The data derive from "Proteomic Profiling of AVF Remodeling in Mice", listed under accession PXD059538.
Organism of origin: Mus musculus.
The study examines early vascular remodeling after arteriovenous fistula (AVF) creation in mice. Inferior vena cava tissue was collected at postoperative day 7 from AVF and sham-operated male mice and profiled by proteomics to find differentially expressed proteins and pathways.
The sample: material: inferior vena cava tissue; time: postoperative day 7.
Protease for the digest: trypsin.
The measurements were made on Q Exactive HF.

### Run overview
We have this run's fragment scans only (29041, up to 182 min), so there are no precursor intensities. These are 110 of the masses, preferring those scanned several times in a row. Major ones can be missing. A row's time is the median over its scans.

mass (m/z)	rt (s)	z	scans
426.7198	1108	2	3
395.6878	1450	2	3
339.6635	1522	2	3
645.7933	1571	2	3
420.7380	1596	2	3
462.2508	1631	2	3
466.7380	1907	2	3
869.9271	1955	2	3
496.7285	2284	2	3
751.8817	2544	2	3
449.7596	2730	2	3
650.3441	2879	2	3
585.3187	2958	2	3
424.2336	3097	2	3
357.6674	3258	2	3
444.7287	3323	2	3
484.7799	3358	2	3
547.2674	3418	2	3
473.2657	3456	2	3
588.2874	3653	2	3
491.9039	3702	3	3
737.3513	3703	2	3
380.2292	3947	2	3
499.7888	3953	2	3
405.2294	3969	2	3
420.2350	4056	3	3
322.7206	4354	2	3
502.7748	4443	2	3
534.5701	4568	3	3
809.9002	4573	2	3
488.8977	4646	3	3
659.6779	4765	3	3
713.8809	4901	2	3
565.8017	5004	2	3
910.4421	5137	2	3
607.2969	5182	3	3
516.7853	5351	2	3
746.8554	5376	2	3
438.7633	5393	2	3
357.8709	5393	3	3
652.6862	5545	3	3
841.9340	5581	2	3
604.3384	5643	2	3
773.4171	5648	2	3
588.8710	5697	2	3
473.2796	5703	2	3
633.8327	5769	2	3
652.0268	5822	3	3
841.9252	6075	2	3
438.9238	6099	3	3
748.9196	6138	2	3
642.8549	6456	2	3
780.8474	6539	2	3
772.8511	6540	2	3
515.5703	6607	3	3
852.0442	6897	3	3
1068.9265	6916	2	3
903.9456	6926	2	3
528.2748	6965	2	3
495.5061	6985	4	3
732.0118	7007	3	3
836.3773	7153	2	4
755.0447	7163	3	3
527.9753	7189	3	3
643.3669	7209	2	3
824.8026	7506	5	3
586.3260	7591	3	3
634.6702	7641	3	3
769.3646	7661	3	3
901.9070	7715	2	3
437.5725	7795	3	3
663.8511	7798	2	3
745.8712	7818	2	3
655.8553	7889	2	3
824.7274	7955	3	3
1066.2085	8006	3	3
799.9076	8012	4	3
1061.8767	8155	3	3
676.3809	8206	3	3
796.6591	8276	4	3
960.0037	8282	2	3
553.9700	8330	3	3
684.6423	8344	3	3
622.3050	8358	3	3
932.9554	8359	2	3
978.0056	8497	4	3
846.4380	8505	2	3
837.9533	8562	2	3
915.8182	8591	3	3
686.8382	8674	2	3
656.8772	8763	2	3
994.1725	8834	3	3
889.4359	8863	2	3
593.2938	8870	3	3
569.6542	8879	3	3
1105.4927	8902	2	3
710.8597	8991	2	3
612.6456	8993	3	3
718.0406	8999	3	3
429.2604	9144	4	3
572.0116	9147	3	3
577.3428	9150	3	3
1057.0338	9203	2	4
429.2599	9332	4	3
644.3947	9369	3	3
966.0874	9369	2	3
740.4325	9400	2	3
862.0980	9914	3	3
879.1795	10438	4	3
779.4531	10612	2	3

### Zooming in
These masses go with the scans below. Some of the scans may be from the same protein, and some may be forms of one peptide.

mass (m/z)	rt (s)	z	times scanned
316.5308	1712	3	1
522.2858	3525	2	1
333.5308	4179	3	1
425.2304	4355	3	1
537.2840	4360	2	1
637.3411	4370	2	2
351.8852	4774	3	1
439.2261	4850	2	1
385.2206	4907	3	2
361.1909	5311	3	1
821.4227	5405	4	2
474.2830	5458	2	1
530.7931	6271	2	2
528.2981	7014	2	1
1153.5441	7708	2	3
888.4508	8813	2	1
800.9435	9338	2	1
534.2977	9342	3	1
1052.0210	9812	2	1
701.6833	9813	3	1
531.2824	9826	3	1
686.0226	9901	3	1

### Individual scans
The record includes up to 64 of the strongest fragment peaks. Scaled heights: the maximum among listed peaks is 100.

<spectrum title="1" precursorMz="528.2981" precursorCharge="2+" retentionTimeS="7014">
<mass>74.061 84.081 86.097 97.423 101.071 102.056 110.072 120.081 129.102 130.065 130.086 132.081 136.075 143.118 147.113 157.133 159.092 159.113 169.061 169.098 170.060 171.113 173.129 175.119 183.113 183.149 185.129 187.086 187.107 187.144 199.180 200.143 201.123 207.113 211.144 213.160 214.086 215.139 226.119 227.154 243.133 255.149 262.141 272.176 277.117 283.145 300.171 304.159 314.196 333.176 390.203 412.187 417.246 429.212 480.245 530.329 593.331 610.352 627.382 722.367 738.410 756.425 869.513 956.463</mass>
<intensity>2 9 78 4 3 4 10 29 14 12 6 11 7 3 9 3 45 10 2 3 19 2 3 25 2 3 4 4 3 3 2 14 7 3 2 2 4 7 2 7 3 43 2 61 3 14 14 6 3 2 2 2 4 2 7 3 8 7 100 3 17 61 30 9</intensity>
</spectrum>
Peaks accounted for: 175.119 -> y1; 304.159 -> y2; 417.246 -> y3; 530.329 -> y4; 627.382 -> y5; 314.196 -> y5²⁺; 756.425 -> y6; 869.513 -> y7; 300.171 -> b2; 429.212 -> b3; 610.352 -> y5-NH3; 738.410 -> y6-H2O; 272.176 -> a2; 183.149 -> internal PL-CO; 211.144 -> internal PL; 215.139 -> internal LE-CO; 243.133 -> internal LE; 86.097 -> immonium L/I; 102.056 -> immonium E; 159.092 -> immonium W
Match: WLEPLLER (very strong, 99%)
Protein: Polypeptide N-acetylgalactosaminyltransferase 2 (Galnt2, Q6PB93) (or a close relative)
Likely co-fragmented peptide: VSFELFADK (2+), giving 147.113 -> y1; 187.107 -> b2; 262.141 -> y2; 333.176 -> y3; 480.245 -> y4; 593.331 -> y5; 722.367 -> y6

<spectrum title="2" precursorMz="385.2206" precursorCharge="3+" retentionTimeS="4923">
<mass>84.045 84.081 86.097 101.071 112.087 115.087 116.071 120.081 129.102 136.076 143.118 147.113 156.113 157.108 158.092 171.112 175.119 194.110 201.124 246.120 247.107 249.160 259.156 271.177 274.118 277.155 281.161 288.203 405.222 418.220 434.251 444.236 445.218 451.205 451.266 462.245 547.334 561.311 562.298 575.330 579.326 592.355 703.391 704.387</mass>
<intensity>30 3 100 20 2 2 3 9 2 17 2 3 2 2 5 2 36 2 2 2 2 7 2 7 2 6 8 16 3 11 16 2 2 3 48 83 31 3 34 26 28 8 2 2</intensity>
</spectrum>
Peaks accounted for: 175.119 -> y1; 288.203 -> y2; 451.266 -> y3; 579.326 -> y4; 405.222 -> b3; 462.245 -> b4; 575.330 -> b5; 703.391 -> b6; 157.108 -> y1-H2O; 158.092 -> y1-NH3; 271.177 -> y2-NH3; 561.311 -> y4-H2O; 562.298 -> y4-NH3; 194.110 -> b3-H2O²⁺; 444.236 -> b4-H2O; 445.218 -> b4-NH3; 434.251 -> a4; 547.334 -> a5; 143.118 -> internal GL-CO; 171.112 -> internal GL; 249.160 -> internal YL-CO; 277.155 -> internal YL; 84.045 -> immonium Q-NH3; 86.097 -> immonium L/I; 101.071 -> immonium Q; 112.087 -> immonium R-NH3; 120.081 -> immonium F; 136.076 -> immonium Y
Match: RFTGLQYLR (very strong, 99%)
Protein: Lumican (Lum, P51885)

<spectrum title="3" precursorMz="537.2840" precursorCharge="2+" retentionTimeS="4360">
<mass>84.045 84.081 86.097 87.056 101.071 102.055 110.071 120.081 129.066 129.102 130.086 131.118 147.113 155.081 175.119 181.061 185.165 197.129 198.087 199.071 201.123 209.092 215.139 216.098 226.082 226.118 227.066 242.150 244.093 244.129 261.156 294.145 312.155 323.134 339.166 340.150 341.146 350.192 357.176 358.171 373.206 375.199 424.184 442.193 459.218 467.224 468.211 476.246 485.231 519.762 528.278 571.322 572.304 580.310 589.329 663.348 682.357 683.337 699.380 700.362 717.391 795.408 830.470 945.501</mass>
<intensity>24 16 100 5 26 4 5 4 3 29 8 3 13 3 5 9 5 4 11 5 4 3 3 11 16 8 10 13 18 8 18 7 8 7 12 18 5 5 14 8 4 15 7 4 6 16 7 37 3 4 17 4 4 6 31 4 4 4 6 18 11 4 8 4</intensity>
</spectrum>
Peaks accounted for: 147.113 -> y1; 261.156 -> y2; 375.199 -> y3; 476.246 -> y4; 589.329 -> y5; 717.391 -> y6; 830.470 -> y7; 945.501 -> y8; 244.093 -> b2; 357.176 -> b3; 485.231 -> b4; 129.102 -> y1-H2O; 130.086 -> y1-NH3; 244.129 -> y2-NH3; 358.171 -> y3-NH3; 459.218 -> y4-NH3; 571.322 -> y5-H2O; 572.304 -> y5-NH3; 700.362 -> y6-NH3; 350.192 -> y6-H2O²⁺; 226.082 -> b2-H2O; 227.066 -> b2-NH3; 339.166 -> b3-H2O; 340.150 -> b3-NH3; 467.224 -> b4-H2O; 468.211 -> b4-NH3; 580.310 -> b5-H2O; 795.408 -> b7-H2O; 101.071 -> a1; 216.098 -> a2; 528.278 -> precursor-H2O²⁺; 197.129 -> internal LT-H2O; 215.139 -> internal LT; 242.150 -> internal LQ; 84.045 -> immonium Q-NH3; 84.081 -> immonium K-NH3; 86.097 -> immonium L/I; 87.056 -> immonium N
Match: QDLQLTNNK (very strong, 99%)
Protein: Lumican (Lum, P51885)

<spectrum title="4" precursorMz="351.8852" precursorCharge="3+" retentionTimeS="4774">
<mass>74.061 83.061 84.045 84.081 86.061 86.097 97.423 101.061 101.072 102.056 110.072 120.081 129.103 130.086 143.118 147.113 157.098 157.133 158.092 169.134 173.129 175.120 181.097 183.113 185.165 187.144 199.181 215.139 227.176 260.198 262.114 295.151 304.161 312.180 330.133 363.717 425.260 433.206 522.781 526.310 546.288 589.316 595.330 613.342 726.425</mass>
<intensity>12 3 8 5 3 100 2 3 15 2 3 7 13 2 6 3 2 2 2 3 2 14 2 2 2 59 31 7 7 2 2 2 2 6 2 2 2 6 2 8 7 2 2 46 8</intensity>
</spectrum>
Peaks accounted for: 175.120 -> y1; 312.180 -> y2; 425.260 -> y3; 526.310 -> y4; 613.342 -> y5; 726.425 -> y6; 363.717 -> y6²⁺; 215.139 -> b2; 158.092 -> y1-NH3; 295.151 -> y2-NH3; 595.330 -> y5-H2O; 74.061 -> a1; 187.144 -> a2; 199.181 -> internal LL-CO; 227.176 -> internal LL; 86.097 -> immonium L/I; 110.072 -> immonium H
Match: TLLISTLHR (strong, 90%); alternatively KKAIHLSEK (very weak, 5%)

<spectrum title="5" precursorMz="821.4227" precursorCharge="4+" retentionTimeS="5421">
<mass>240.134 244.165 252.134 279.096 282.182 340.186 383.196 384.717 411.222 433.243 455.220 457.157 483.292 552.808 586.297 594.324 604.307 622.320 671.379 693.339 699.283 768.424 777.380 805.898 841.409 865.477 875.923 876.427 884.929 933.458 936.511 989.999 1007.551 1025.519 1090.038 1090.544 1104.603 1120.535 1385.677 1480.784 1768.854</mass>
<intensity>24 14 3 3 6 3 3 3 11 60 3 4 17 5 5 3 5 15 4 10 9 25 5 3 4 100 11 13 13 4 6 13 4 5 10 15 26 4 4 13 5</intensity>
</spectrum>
Peaks accounted for: 244.165 -> y2; 483.292 -> y5; 671.379 -> y7; 768.424 -> y8; 384.717 -> y8²⁺; 865.477 -> y9; 433.243 -> y9²⁺; 936.511 -> y10; 1007.551 -> y11; 1104.603 -> y12; 552.808 -> y12²⁺; 340.186 -> b3; 455.220 -> b4; 699.283 -> b6; 1120.535 -> b10; 1385.677 -> b13; 693.339 -> b13²⁺; 777.380 -> b15²⁺; 805.898 -> b16²⁺; 841.409 -> b17²⁺; 1768.854 -> b18; 884.929 -> b18²⁺; 933.458 -> b19²⁺; 989.999 -> b20²⁺; 1025.519 -> b21²⁺; 1090.038 -> b22²⁺; 875.923 -> b18-H2O²⁺; 240.134 -> internal APA; 282.182 -> internal PLA; 383.196 -> internal PPST; 411.222 -> internal PLAE; 457.157 -> internal PEDD; 876.427 -> b18-H2O²⁺ isotope; 1090.544 -> b22²⁺ isotope
Match: LPEDDEPPARPPAPAGASPLAEPAAPPSTPAAPK (very strong, 99%)
Protein: Reticulon-4 (Rtn4, Q99P72)

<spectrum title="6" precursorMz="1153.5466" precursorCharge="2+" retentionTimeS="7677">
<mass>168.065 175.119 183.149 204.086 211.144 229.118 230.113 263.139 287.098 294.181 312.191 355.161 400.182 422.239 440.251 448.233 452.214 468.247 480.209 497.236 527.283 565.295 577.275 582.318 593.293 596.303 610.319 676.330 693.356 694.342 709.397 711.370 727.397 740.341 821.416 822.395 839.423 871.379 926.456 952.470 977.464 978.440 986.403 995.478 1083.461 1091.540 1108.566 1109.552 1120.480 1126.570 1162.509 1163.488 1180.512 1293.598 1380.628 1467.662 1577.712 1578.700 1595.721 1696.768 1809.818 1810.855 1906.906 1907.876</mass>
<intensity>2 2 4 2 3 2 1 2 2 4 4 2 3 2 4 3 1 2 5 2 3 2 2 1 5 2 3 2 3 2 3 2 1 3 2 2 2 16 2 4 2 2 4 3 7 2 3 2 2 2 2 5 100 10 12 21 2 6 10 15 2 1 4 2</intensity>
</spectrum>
Peaks accounted for: 175.119 -> y1; 448.233 -> y3; 577.275 -> y4; 740.341 -> y5; 871.379 -> y6; 986.403 -> y7; 1083.461 -> y8; 1180.512 -> y9; 1293.598 -> y10; 1380.628 -> y11; 1467.662 -> y12; 1595.721 -> y13; 1696.768 -> y14; 1906.906 -> y16; 229.118 -> b2; 400.182 -> b4; 497.236 -> b5; 610.319 -> b6; 711.370 -> b7; 839.423 -> b8; 926.456 -> b9; 1126.570 -> b11; 1162.509 -> y9-H2O; 1163.488 -> y9-NH3; 1577.712 -> y13-H2O; 1578.700 -> y13-NH3; 480.209 -> b5-NH3; 593.293 -> b6-NH3; 693.356 -> b7-H2O; 694.342 -> b7-NH3; 821.416 -> b8-H2O; 822.395 -> b8-NH3; 995.478 -> b10-H2O; 1108.566 -> b11-H2O; 1109.552 -> b11-NH3; 183.149 -> internal PL-CO; 211.144 -> internal PL; 230.113 -> internal TQ; 287.098 -> internal DGN; 294.181 -> internal PLT-H2O; 312.191 -> internal PLT; 440.251 -> internal PLTQ; 527.283 -> internal PLTQS
Match: LDGNPLTQSSLPPDMYEC(+57.02)LR (very strong, 99%)
Protein: Lumican (Lum, P51885)

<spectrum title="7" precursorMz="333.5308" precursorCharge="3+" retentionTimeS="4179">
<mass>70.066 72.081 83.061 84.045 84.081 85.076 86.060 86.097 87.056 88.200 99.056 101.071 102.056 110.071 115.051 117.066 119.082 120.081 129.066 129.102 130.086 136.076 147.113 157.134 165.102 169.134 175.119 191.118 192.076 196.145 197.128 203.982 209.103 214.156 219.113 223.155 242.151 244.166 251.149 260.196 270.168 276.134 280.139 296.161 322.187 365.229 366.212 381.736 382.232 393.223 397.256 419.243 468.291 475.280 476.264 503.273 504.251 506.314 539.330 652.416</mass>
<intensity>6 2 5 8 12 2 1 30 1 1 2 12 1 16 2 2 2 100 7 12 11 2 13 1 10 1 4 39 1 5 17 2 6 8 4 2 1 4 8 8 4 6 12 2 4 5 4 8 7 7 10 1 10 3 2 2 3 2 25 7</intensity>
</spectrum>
Peaks accounted for: 147.113 -> y1; 260.196 -> y2; 397.256 -> y3; 468.291 -> y4; 539.330 -> y5; 270.168 -> y5²⁺; 652.416 -> y6; 219.113 -> b2; 129.102 -> y1-H2O; 130.086 -> y1-NH3; 191.118 -> a2; 209.103 -> internal AH; 214.156 -> internal QI-CO; 223.155 -> internal HL-CO; 242.151 -> internal QI; 251.149 -> internal HL; 276.134 -> internal FQ; 280.139 -> internal AAH; 322.187 -> internal AHL; 393.223 -> internal IAAH; 84.045 -> immonium Q-NH3; 84.081 -> immonium K-NH3; 86.097 -> immonium L/I; 101.071 -> immonium Q; 110.071 -> immonium H; 120.081 -> immonium F
Match: AFQIAAHLK (very strong, 99%)
Protein: Isoform 2 of Inhibitor of nuclear factor kappa-B kinase-interacting protein (Ikbip, Q9DBZ1-2)

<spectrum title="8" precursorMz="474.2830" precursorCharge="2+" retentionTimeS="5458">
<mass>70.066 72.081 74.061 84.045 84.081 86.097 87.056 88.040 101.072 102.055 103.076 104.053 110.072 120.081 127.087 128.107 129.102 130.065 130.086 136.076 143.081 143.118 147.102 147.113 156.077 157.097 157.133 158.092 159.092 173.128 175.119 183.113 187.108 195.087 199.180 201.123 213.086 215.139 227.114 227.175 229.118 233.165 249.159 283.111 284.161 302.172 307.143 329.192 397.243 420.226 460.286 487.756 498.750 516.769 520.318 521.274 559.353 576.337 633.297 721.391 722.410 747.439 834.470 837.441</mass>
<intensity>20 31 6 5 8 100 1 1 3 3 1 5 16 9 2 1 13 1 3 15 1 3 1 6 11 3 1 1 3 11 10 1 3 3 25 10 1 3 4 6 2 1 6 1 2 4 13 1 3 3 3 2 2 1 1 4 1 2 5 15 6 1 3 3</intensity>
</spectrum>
Peaks accounted for: 147.113 -> y1; 307.143 -> y2; 420.226 -> y3; 521.274 -> y4; 721.391 -> y6; 834.470 -> y7; 227.175 -> b2; 129.102 -> y1-H2O; 130.086 -> y1-NH3; 199.180 -> a2; 173.128 -> internal LS-CO; 183.113 -> internal LS-H2O; 201.123 -> internal LS; 215.139 -> internal LT; 284.161 -> internal SLT-H2O; 302.172 -> internal SLT; 74.061 -> immonium T; 84.081 -> immonium K-NH3; 86.097 -> immonium L/I
Match: ILSLTIC(+57.02)K (very strong, 99%)
Protein: Complement component C7 (C7, D3YXF5)

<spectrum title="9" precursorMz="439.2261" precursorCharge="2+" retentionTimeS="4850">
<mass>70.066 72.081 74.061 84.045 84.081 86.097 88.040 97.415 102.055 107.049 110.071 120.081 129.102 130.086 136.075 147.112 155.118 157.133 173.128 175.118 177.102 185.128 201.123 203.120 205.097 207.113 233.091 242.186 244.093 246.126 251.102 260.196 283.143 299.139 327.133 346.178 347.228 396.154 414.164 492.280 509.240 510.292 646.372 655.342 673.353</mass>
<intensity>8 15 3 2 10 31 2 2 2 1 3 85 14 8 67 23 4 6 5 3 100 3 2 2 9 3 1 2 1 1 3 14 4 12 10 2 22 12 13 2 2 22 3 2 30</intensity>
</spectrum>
Peaks accounted for: 147.112 -> y1; 260.196 -> y2; 347.228 -> y3; 510.292 -> y4; 673.353 -> y5; 205.097 -> b2; 129.102 -> y1-H2O; 130.086 -> y1-NH3; 242.186 -> y2-H2O; 492.280 -> y4-H2O; 655.342 -> y5-H2O; 177.102 -> a2; 173.128 -> internal SL-CO; 201.123 -> internal SL; 233.091 -> internal YS-H2O; 251.102 -> internal YS; 299.139 -> internal YY-CO; 327.133 -> internal YY; 396.154 -> internal YYS-H2O; 414.164 -> internal YYS; 84.081 -> immonium K-NH3; 86.097 -> immonium L/I; 120.081 -> immonium F; 136.075 -> immonium Y
Match: GFYYSLK (very strong, 99%)
Protein: Microfibril-associated glycoprotein 4 (Mfap4, Q9D1H9)

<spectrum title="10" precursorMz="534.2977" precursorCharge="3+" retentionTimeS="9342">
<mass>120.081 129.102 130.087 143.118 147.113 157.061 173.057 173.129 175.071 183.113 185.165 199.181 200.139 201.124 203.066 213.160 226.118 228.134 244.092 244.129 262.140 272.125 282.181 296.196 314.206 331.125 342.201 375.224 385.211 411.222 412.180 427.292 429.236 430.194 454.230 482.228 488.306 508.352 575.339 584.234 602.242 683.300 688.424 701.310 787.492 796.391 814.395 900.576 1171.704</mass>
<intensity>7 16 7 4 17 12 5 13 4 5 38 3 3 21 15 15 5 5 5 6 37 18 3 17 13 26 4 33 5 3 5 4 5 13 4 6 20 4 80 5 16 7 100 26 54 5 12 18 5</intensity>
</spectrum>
Peaks accounted for: 147.113 -> y1; 262.140 -> y2; 375.224 -> y3; 488.306 -> y4; 201.124 -> b2; 430.194 -> b5; 129.102 -> y1-H2O; 130.087 -> y1-NH3; 244.129 -> y2-H2O; 183.113 -> b2-H2O; 412.180 -> b5-H2O; 173.129 -> a2; 342.201 -> internal LVE; 385.211 -> internal GDLV
Match: TVGGDLVEKVDLIDK (strong, 90%)
Protein: Phenylalanine--tRNA ligase, mitochondrial (Fars2, Q99M01)

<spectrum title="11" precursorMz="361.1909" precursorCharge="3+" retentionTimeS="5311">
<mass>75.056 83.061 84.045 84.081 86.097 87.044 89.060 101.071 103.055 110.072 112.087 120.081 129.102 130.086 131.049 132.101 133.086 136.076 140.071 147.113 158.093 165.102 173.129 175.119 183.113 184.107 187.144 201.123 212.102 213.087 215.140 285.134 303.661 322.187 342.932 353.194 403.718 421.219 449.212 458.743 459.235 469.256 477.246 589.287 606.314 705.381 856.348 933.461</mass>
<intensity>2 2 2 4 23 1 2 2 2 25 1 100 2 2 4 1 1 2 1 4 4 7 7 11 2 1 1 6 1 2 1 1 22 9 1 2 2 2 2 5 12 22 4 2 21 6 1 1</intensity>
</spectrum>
Peaks accounted for: 175.119 -> y1; 322.187 -> y2; 469.256 -> y3; 606.314 -> y4; 303.661 -> y4²⁺; 705.381 -> y5; 353.194 -> y5²⁺; 403.718 -> y6²⁺; 158.093 -> y1-NH3; 589.287 -> y4-NH3; 458.743 -> y7-H2O²⁺; 459.235 -> y7-NH3²⁺; 173.129 -> internal TV-CO; 183.113 -> internal TV-H2O; 201.123 -> internal TV; 285.134 -> internal HF; 84.045 -> immonium Q-NH3; 101.071 -> immonium Q; 110.072 -> immonium H; 112.087 -> immonium R-NH3; 120.081 -> immonium F
Match: FQTVHFFR (very strong, 99%)
Protein: Glyoxalase domain-containing protein 4 (Glod4, Q9CPV4)

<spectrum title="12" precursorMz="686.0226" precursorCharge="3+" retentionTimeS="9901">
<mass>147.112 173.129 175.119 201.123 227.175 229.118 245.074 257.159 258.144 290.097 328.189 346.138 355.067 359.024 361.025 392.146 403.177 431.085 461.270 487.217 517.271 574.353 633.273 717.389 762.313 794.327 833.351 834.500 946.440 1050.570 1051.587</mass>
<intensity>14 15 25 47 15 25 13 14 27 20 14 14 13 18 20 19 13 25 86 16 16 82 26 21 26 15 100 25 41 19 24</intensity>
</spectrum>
Peaks accounted for: 147.112 -> y1; 461.270 -> y4; 574.353 -> y5; 834.500 -> y7; 1050.570 -> y9; 245.074 -> b2; 392.146 -> b3; 794.327 -> b7; 257.159 -> y2-H2O; 258.144 -> y2-NH3; 487.217 -> b4-H2O; 290.097 -> internal SSD; 403.177 -> internal LSSD
Match: EDFLSSDVLDTFILSVQK (strong, 90%)
Protein: Heparanase (Hpse, Q6YGZ1)

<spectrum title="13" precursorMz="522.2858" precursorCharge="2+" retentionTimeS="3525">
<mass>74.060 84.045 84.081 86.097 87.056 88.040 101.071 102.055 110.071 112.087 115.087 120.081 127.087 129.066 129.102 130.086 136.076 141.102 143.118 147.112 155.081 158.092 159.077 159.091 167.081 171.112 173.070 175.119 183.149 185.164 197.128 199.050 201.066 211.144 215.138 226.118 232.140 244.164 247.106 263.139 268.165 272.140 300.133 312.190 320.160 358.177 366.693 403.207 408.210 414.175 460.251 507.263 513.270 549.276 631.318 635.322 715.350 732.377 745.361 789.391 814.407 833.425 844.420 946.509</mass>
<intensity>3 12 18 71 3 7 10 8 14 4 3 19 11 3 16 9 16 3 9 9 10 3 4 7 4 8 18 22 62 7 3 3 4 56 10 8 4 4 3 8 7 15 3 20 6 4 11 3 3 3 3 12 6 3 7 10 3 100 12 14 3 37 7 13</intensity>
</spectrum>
Peaks accounted for: 175.119 -> y1; 232.140 -> y2; 507.263 -> y4; 635.322 -> y5; 732.377 -> y6; 366.693 -> y6²⁺; 833.425 -> y7; 946.509 -> y8; 211.144 -> b2; 312.190 -> b3; 158.092 -> y1-NH3; 715.350 -> y6-NH3; 358.177 -> y6-NH3²⁺; 408.210 -> y7-H2O²⁺; 183.149 -> a2; 197.128 -> internal LT-H2O; 215.138 -> internal LT; 226.118 -> internal PQ; 74.060 -> immonium T; 84.045 -> immonium Q-NH3; 86.097 -> immonium L/I; 101.071 -> immonium Q; 112.087 -> immonium R-NH3; 120.081 -> immonium F
Match: PLTPQFQGR (very strong, 99%)
Protein: Integrin alpha-L (Itgal, P24063)

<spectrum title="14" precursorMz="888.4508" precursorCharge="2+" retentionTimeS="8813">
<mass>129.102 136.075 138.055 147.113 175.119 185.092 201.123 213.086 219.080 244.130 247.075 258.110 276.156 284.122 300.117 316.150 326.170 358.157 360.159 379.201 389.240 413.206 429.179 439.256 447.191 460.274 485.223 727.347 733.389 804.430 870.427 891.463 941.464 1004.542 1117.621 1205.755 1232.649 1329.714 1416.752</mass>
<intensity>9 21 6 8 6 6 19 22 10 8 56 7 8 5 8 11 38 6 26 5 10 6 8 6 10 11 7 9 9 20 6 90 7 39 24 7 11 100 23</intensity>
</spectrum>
Peaks accounted for: 147.113 -> y1; 276.156 -> y2; 389.240 -> y3; 460.274 -> y4; 733.389 -> y6; 804.430 -> y7; 891.463 -> y8; 1004.542 -> y9; 1117.621 -> y10; 1232.649 -> y11; 1329.714 -> y12; 1416.752 -> y13; 247.075 -> b2; 360.159 -> b3; 447.191 -> b4; 129.102 -> y1-H2O; 429.179 -> b4-H2O; 219.080 -> a2; 185.092 -> internal SP; 201.123 -> internal LS; 213.086 -> internal PD; 300.117 -> internal SPD; 316.150 -> internal DLS; 326.170 -> internal PDL; 413.206 -> internal DLSP; 439.256 -> internal PDLI
Match: MDLSPDLISAC(+57.02)LALEK (very strong, 99%)
Protein: KN motif and ankyrin repeat domain-containing protein 2 (Kank2, Q8BX02)

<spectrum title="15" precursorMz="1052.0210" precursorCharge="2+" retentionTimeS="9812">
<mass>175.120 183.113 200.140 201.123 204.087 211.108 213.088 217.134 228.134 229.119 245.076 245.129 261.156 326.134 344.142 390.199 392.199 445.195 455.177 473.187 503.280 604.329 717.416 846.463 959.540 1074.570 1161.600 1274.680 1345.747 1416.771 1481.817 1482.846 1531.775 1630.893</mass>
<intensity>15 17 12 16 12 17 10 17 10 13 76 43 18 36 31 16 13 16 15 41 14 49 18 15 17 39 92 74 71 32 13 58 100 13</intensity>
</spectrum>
Peaks accounted for: 261.156 -> y3; 390.199 -> y4; 503.280 -> y5; 604.329 -> y6; 717.416 -> y7; 846.463 -> y8; 959.540 -> y9; 1074.570 -> y10; 1161.600 -> y11; 1274.680 -> y12; 1416.771 -> y14; 1531.775 -> y15; 229.119 -> b2; 344.142 -> b3; 473.187 -> b4; 211.108 -> b2-H2O; 326.134 -> b3-H2O; 455.177 -> b4-H2O; 201.123 -> a2; 445.195 -> a4; 245.076 -> internal DE
Match: EVDEVDAALSDLEITLEGGK (very strong, 99%)
Protein: Fermitin family homolog 2 (Fermt2, Q8CIB5)

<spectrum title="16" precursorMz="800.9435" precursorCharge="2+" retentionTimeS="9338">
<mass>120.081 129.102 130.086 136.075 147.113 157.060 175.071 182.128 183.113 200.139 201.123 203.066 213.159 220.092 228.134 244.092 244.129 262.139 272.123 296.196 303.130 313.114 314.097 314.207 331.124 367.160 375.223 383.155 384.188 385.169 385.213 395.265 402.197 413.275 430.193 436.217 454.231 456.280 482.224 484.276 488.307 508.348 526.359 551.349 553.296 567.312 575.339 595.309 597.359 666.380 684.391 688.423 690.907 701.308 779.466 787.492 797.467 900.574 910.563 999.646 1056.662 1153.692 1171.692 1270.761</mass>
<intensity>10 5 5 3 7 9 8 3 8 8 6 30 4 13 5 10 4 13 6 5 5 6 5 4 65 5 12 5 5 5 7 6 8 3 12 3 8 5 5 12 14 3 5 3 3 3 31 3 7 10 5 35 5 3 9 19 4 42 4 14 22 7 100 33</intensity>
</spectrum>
The same neutral mass as scan 10, at another charge and at about the same time. Shared peaks include that scan's b2, b5, y1, y2, y3 and y4.
Peaks accounted for: 147.113 -> y1; 262.139 -> y2; 375.223 -> y3; 488.307 -> y4; 1171.692 -> y10; 201.123 -> b2; 430.193 -> b5; 129.102 -> y1-H2O; 130.086 -> y1-NH3; 244.129 -> y2-H2O; 684.391 -> y6-H2O; 183.113 -> b2-H2O; 402.197 -> a5; 456.280 -> internal VEKV
Match: TVGGDLVEKVDLIDK (strong, 90%)
Protein: Phenylalanine--tRNA ligase, mitochondrial (Fars2, Q99M01)

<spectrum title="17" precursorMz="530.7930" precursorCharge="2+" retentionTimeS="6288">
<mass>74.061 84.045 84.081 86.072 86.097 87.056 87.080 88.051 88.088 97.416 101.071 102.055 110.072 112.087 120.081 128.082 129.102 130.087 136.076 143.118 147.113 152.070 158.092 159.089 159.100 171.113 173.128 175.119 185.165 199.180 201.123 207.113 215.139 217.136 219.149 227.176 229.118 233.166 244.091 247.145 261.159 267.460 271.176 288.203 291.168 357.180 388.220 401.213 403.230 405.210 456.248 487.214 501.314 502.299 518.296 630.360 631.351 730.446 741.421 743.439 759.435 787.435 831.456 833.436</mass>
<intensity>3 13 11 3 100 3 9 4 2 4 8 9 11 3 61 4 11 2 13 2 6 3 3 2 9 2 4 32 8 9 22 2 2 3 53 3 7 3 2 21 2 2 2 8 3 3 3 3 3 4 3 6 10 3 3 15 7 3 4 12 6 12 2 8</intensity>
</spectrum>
Peaks accounted for: no assignments
Match: no reliable match

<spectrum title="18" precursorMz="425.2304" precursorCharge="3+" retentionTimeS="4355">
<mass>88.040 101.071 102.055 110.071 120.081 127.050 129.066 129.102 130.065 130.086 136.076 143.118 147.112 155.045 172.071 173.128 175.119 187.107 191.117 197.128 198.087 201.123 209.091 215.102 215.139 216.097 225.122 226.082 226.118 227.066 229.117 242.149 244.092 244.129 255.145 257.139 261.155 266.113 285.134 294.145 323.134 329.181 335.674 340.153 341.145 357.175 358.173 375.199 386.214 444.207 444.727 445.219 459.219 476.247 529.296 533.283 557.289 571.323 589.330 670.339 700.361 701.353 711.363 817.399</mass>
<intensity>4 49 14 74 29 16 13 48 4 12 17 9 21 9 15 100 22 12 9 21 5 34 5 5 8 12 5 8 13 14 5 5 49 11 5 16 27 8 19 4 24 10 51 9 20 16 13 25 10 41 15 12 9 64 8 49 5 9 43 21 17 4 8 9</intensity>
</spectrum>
Against scan 3, the neutral mass is about 200.12 Da heavier. Shared peaks include scan 3's y1, y2, y3, y4 and y5. Moved by the same mass: that scan's b2 to 444.207 (b4 here), b3 to 557.289 (b5 here).
Peaks accounted for: 147.112 -> y1; 261.155 -> y2; 375.199 -> y3; 476.247 -> y4; 589.330 -> y5; 201.123 -> b2; 329.181 -> b3; 444.207 -> b4; 557.289 -> b5; 129.102 -> y1-H2O; 130.086 -> y1-NH3; 244.129 -> y2-NH3; 358.173 -> y3-NH3; 459.219 -> y4-NH3; 571.323 -> y5-H2O; 700.361 -> y6-NH3; 173.128 -> a2; 529.296 -> a5; 357.175 -> internal LQD; 88.040 -> immonium D; 101.071 -> immonium Q
Match: SLQDLQLTNNK (very strong, 99%)
Protein: Lumican (Lum, P51885)

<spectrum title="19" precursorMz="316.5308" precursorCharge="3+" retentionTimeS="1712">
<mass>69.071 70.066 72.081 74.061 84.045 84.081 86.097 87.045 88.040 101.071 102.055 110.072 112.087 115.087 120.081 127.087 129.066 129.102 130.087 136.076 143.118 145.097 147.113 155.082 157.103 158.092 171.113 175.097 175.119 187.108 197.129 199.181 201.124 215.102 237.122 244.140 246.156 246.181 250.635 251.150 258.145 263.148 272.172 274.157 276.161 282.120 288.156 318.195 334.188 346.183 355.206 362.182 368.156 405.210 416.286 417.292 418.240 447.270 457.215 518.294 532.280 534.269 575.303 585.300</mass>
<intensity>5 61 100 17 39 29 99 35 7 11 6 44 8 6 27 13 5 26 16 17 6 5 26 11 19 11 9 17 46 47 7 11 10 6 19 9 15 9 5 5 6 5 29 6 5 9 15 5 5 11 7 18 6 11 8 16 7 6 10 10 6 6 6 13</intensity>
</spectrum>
Peaks accounted for: 147.113 -> y1; 74.061 -> y1²⁺; 244.140 -> b2; 575.303 -> b5; 288.156 -> b5²⁺; 129.102 -> y1-H2O; 130.087 -> y1-NH3; 70.066 -> immonium P; 84.081 -> immonium K-NH3; 86.097 -> immonium L/I; 110.072 -> immonium H; 112.087 -> immonium R-NH3
Match: RSPPHLIK (moderate, 75%); alternatively another sequence or form (very weak, 25%)
Protein: Polypeptide N-acetylgalactosaminyltransferase 2 (Galnt2, Q6PB93) (or a close relative), if the peptide is right

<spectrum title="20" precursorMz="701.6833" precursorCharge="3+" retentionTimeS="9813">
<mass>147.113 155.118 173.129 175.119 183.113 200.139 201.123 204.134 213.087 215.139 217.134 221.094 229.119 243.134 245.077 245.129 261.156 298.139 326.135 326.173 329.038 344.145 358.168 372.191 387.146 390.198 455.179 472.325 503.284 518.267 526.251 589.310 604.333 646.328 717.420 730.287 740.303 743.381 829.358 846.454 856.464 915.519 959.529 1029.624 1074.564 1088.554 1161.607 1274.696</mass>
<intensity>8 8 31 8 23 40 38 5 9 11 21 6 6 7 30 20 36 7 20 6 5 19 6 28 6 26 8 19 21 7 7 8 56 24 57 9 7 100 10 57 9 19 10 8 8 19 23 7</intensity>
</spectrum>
The same neutral mass as scan 15, at another charge and at about the same time. The peaks in common include that scan's y5, y6, y7, y8, y9, y10, y11 and y12.
Peaks accounted for: 147.113 -> y1; 204.134 -> y2; 261.156 -> y3; 390.198 -> y4; 503.284 -> y5; 604.333 -> y6; 717.420 -> y7; 846.454 -> y8; 959.529 -> y9; 1074.564 -> y10; 1161.607 -> y11; 1274.696 -> y12; 229.119 -> b2; 344.145 -> b3; 829.358 -> b8; 372.191 -> y4-H2O; 326.135 -> b3-H2O; 455.179 -> b4-H2O; 740.303 -> b7-H2O; 201.123 -> a2; 215.139 -> internal IT; 243.134 -> internal LE; 245.077 -> internal DE
Match: EVDEVDAALSDLEITLEGGK (very strong, 99%)
Protein: Fermitin family homolog 2 (Fermt2, Q8CIB5)

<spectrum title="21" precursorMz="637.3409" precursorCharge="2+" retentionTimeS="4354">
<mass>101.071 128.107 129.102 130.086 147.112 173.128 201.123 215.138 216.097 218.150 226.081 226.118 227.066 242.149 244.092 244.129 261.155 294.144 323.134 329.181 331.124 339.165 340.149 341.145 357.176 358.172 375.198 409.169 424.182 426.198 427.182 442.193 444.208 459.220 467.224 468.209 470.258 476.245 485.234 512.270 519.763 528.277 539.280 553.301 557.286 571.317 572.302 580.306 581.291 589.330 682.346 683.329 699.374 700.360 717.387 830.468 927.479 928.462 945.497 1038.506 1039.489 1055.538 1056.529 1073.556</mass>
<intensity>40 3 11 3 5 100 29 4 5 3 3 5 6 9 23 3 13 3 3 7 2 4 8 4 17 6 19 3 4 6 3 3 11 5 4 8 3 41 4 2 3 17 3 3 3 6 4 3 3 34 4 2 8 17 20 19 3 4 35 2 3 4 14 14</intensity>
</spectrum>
Same neutral mass as scan 18, in a different charge state and at about the same time. The peaks in common include that scan's b3, b4, b5, y1, y2, y3, y4 and y5.
Peaks accounted for: 147.112 -> y1; 261.155 -> y2; 375.198 -> y3; 476.245 -> y4; 589.330 -> y5; 717.387 -> y6; 830.468 -> y7; 945.497 -> y8; 1073.556 -> y9; 201.123 -> b2; 329.181 -> b3; 444.208 -> b4; 557.286 -> b5; 129.102 -> y1-H2O; 130.086 -> y1-NH3; 244.129 -> y2-NH3; 358.172 -> y3-NH3; 459.220 -> y4-NH3; 571.317 -> y5-H2O; 572.302 -> y5-NH3; 699.374 -> y6-H2O; 700.360 -> y6-NH3; 927.479 -> y8-H2O; 928.462 -> y8-NH3; 1055.538 -> y9-H2O; 1056.529 -> y9-NH3; 528.277 -> y9-H2O²⁺; 426.198 -> b4-H2O; 427.182 -> b4-NH3; 539.280 -> b5-H2O; 173.128 -> a2; 215.138 -> internal LT; 216.097 -> internal TN; 242.149 -> internal LQ; 244.092 -> internal QD; 357.176 -> internal LQD; 470.258 -> internal LQDL; 485.234 -> internal QDLQ; 101.071 -> immonium Q
Match: SLQDLQLTNNK (very strong, 99%)
Protein: Lumican (Lum, P51885)

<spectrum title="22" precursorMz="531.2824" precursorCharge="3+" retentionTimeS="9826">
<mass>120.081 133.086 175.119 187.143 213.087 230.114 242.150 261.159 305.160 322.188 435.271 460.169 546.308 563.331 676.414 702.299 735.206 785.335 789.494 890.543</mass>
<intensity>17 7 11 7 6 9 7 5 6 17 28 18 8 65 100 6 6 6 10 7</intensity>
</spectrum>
Peaks accounted for: 175.119 -> y1; 322.188 -> y2; 435.271 -> y3; 563.331 -> y4; 676.414 -> y5; 789.494 -> y6; 890.543 -> y7; 230.114 -> b2; 460.169 -> b4; 702.299 -> b6; 305.160 -> y2-NH3; 546.308 -> y4-NH3; 213.087 -> b2-NH3; 785.335 -> b7-H2O; 242.150 -> internal LQ; 261.159 -> internal LF; 120.081 -> immonium F
Match: TQDDIETILQLFR (very strong, 99%)
Protein: KN motif and ankyrin repeat domain-containing protein 2 (Kank2, Q8BX02)

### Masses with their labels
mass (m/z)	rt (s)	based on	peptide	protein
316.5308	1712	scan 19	RSPPHLIK (uncertain)	Galnt2 (or a close relative), if the peptide is right
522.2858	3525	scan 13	PLTPQFQGR	Itgal
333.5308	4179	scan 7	AFQIAAHLK	Ikbip
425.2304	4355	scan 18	SLQDLQLTNNK	Lum
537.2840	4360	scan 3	QDLQLTNNK	Lum
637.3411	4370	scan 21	SLQDLQLTNNK	Lum
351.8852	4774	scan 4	TLLISTLHR	-
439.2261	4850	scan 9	GFYYSLK	Mfap4
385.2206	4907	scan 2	RFTGLQYLR	Lum
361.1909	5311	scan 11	FQTVHFFR	Glod4
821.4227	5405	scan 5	LPEDDEPPARPPAPAGASPLAEPAAPPSTPAAPK	Rtn4
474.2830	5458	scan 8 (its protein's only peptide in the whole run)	ILSLTIC(+57.02)K	C7 (rests on one peptide)
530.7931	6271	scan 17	unknown	-
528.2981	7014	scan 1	WLEPLLER	Galnt2 (or a close relative)
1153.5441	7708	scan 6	LDGNPLTQSSLPPDMYEC(+57.02)LR	Lum
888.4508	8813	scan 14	MDLSPDLISAC(+57.02)LALEK	Kank2
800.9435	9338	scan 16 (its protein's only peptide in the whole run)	TVGGDLVEKVDLIDK	Fars2 (rests on one peptide)
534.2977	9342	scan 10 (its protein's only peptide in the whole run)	TVGGDLVEKVDLIDK	Fars2 (rests on one peptide)
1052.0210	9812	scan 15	EVDEVDAALSDLEITLEGGK	Fermt2
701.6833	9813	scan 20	EVDEVDAALSDLEITLEGGK	Fermt2
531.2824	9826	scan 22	TQDDIETILQLFR	Kank2
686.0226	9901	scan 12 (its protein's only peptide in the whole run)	EDFLSSDVLDTFILSVQK	Hpse (rests on one peptide)

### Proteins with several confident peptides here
- Scans 2, 3, 6, 18 and 21: 4 peptides of Lumican (Lum, P51885). These scans cover residues 138-148, 227-235 and 311-330 of its 338 residues.
- Scans 14 and 22: 2 peptides of KN motif and ankyrin repeat domain-containing protein 2 (Kank2, Q8BX02). These scans cover residues 580-595 and 707-719 of its 843 residues.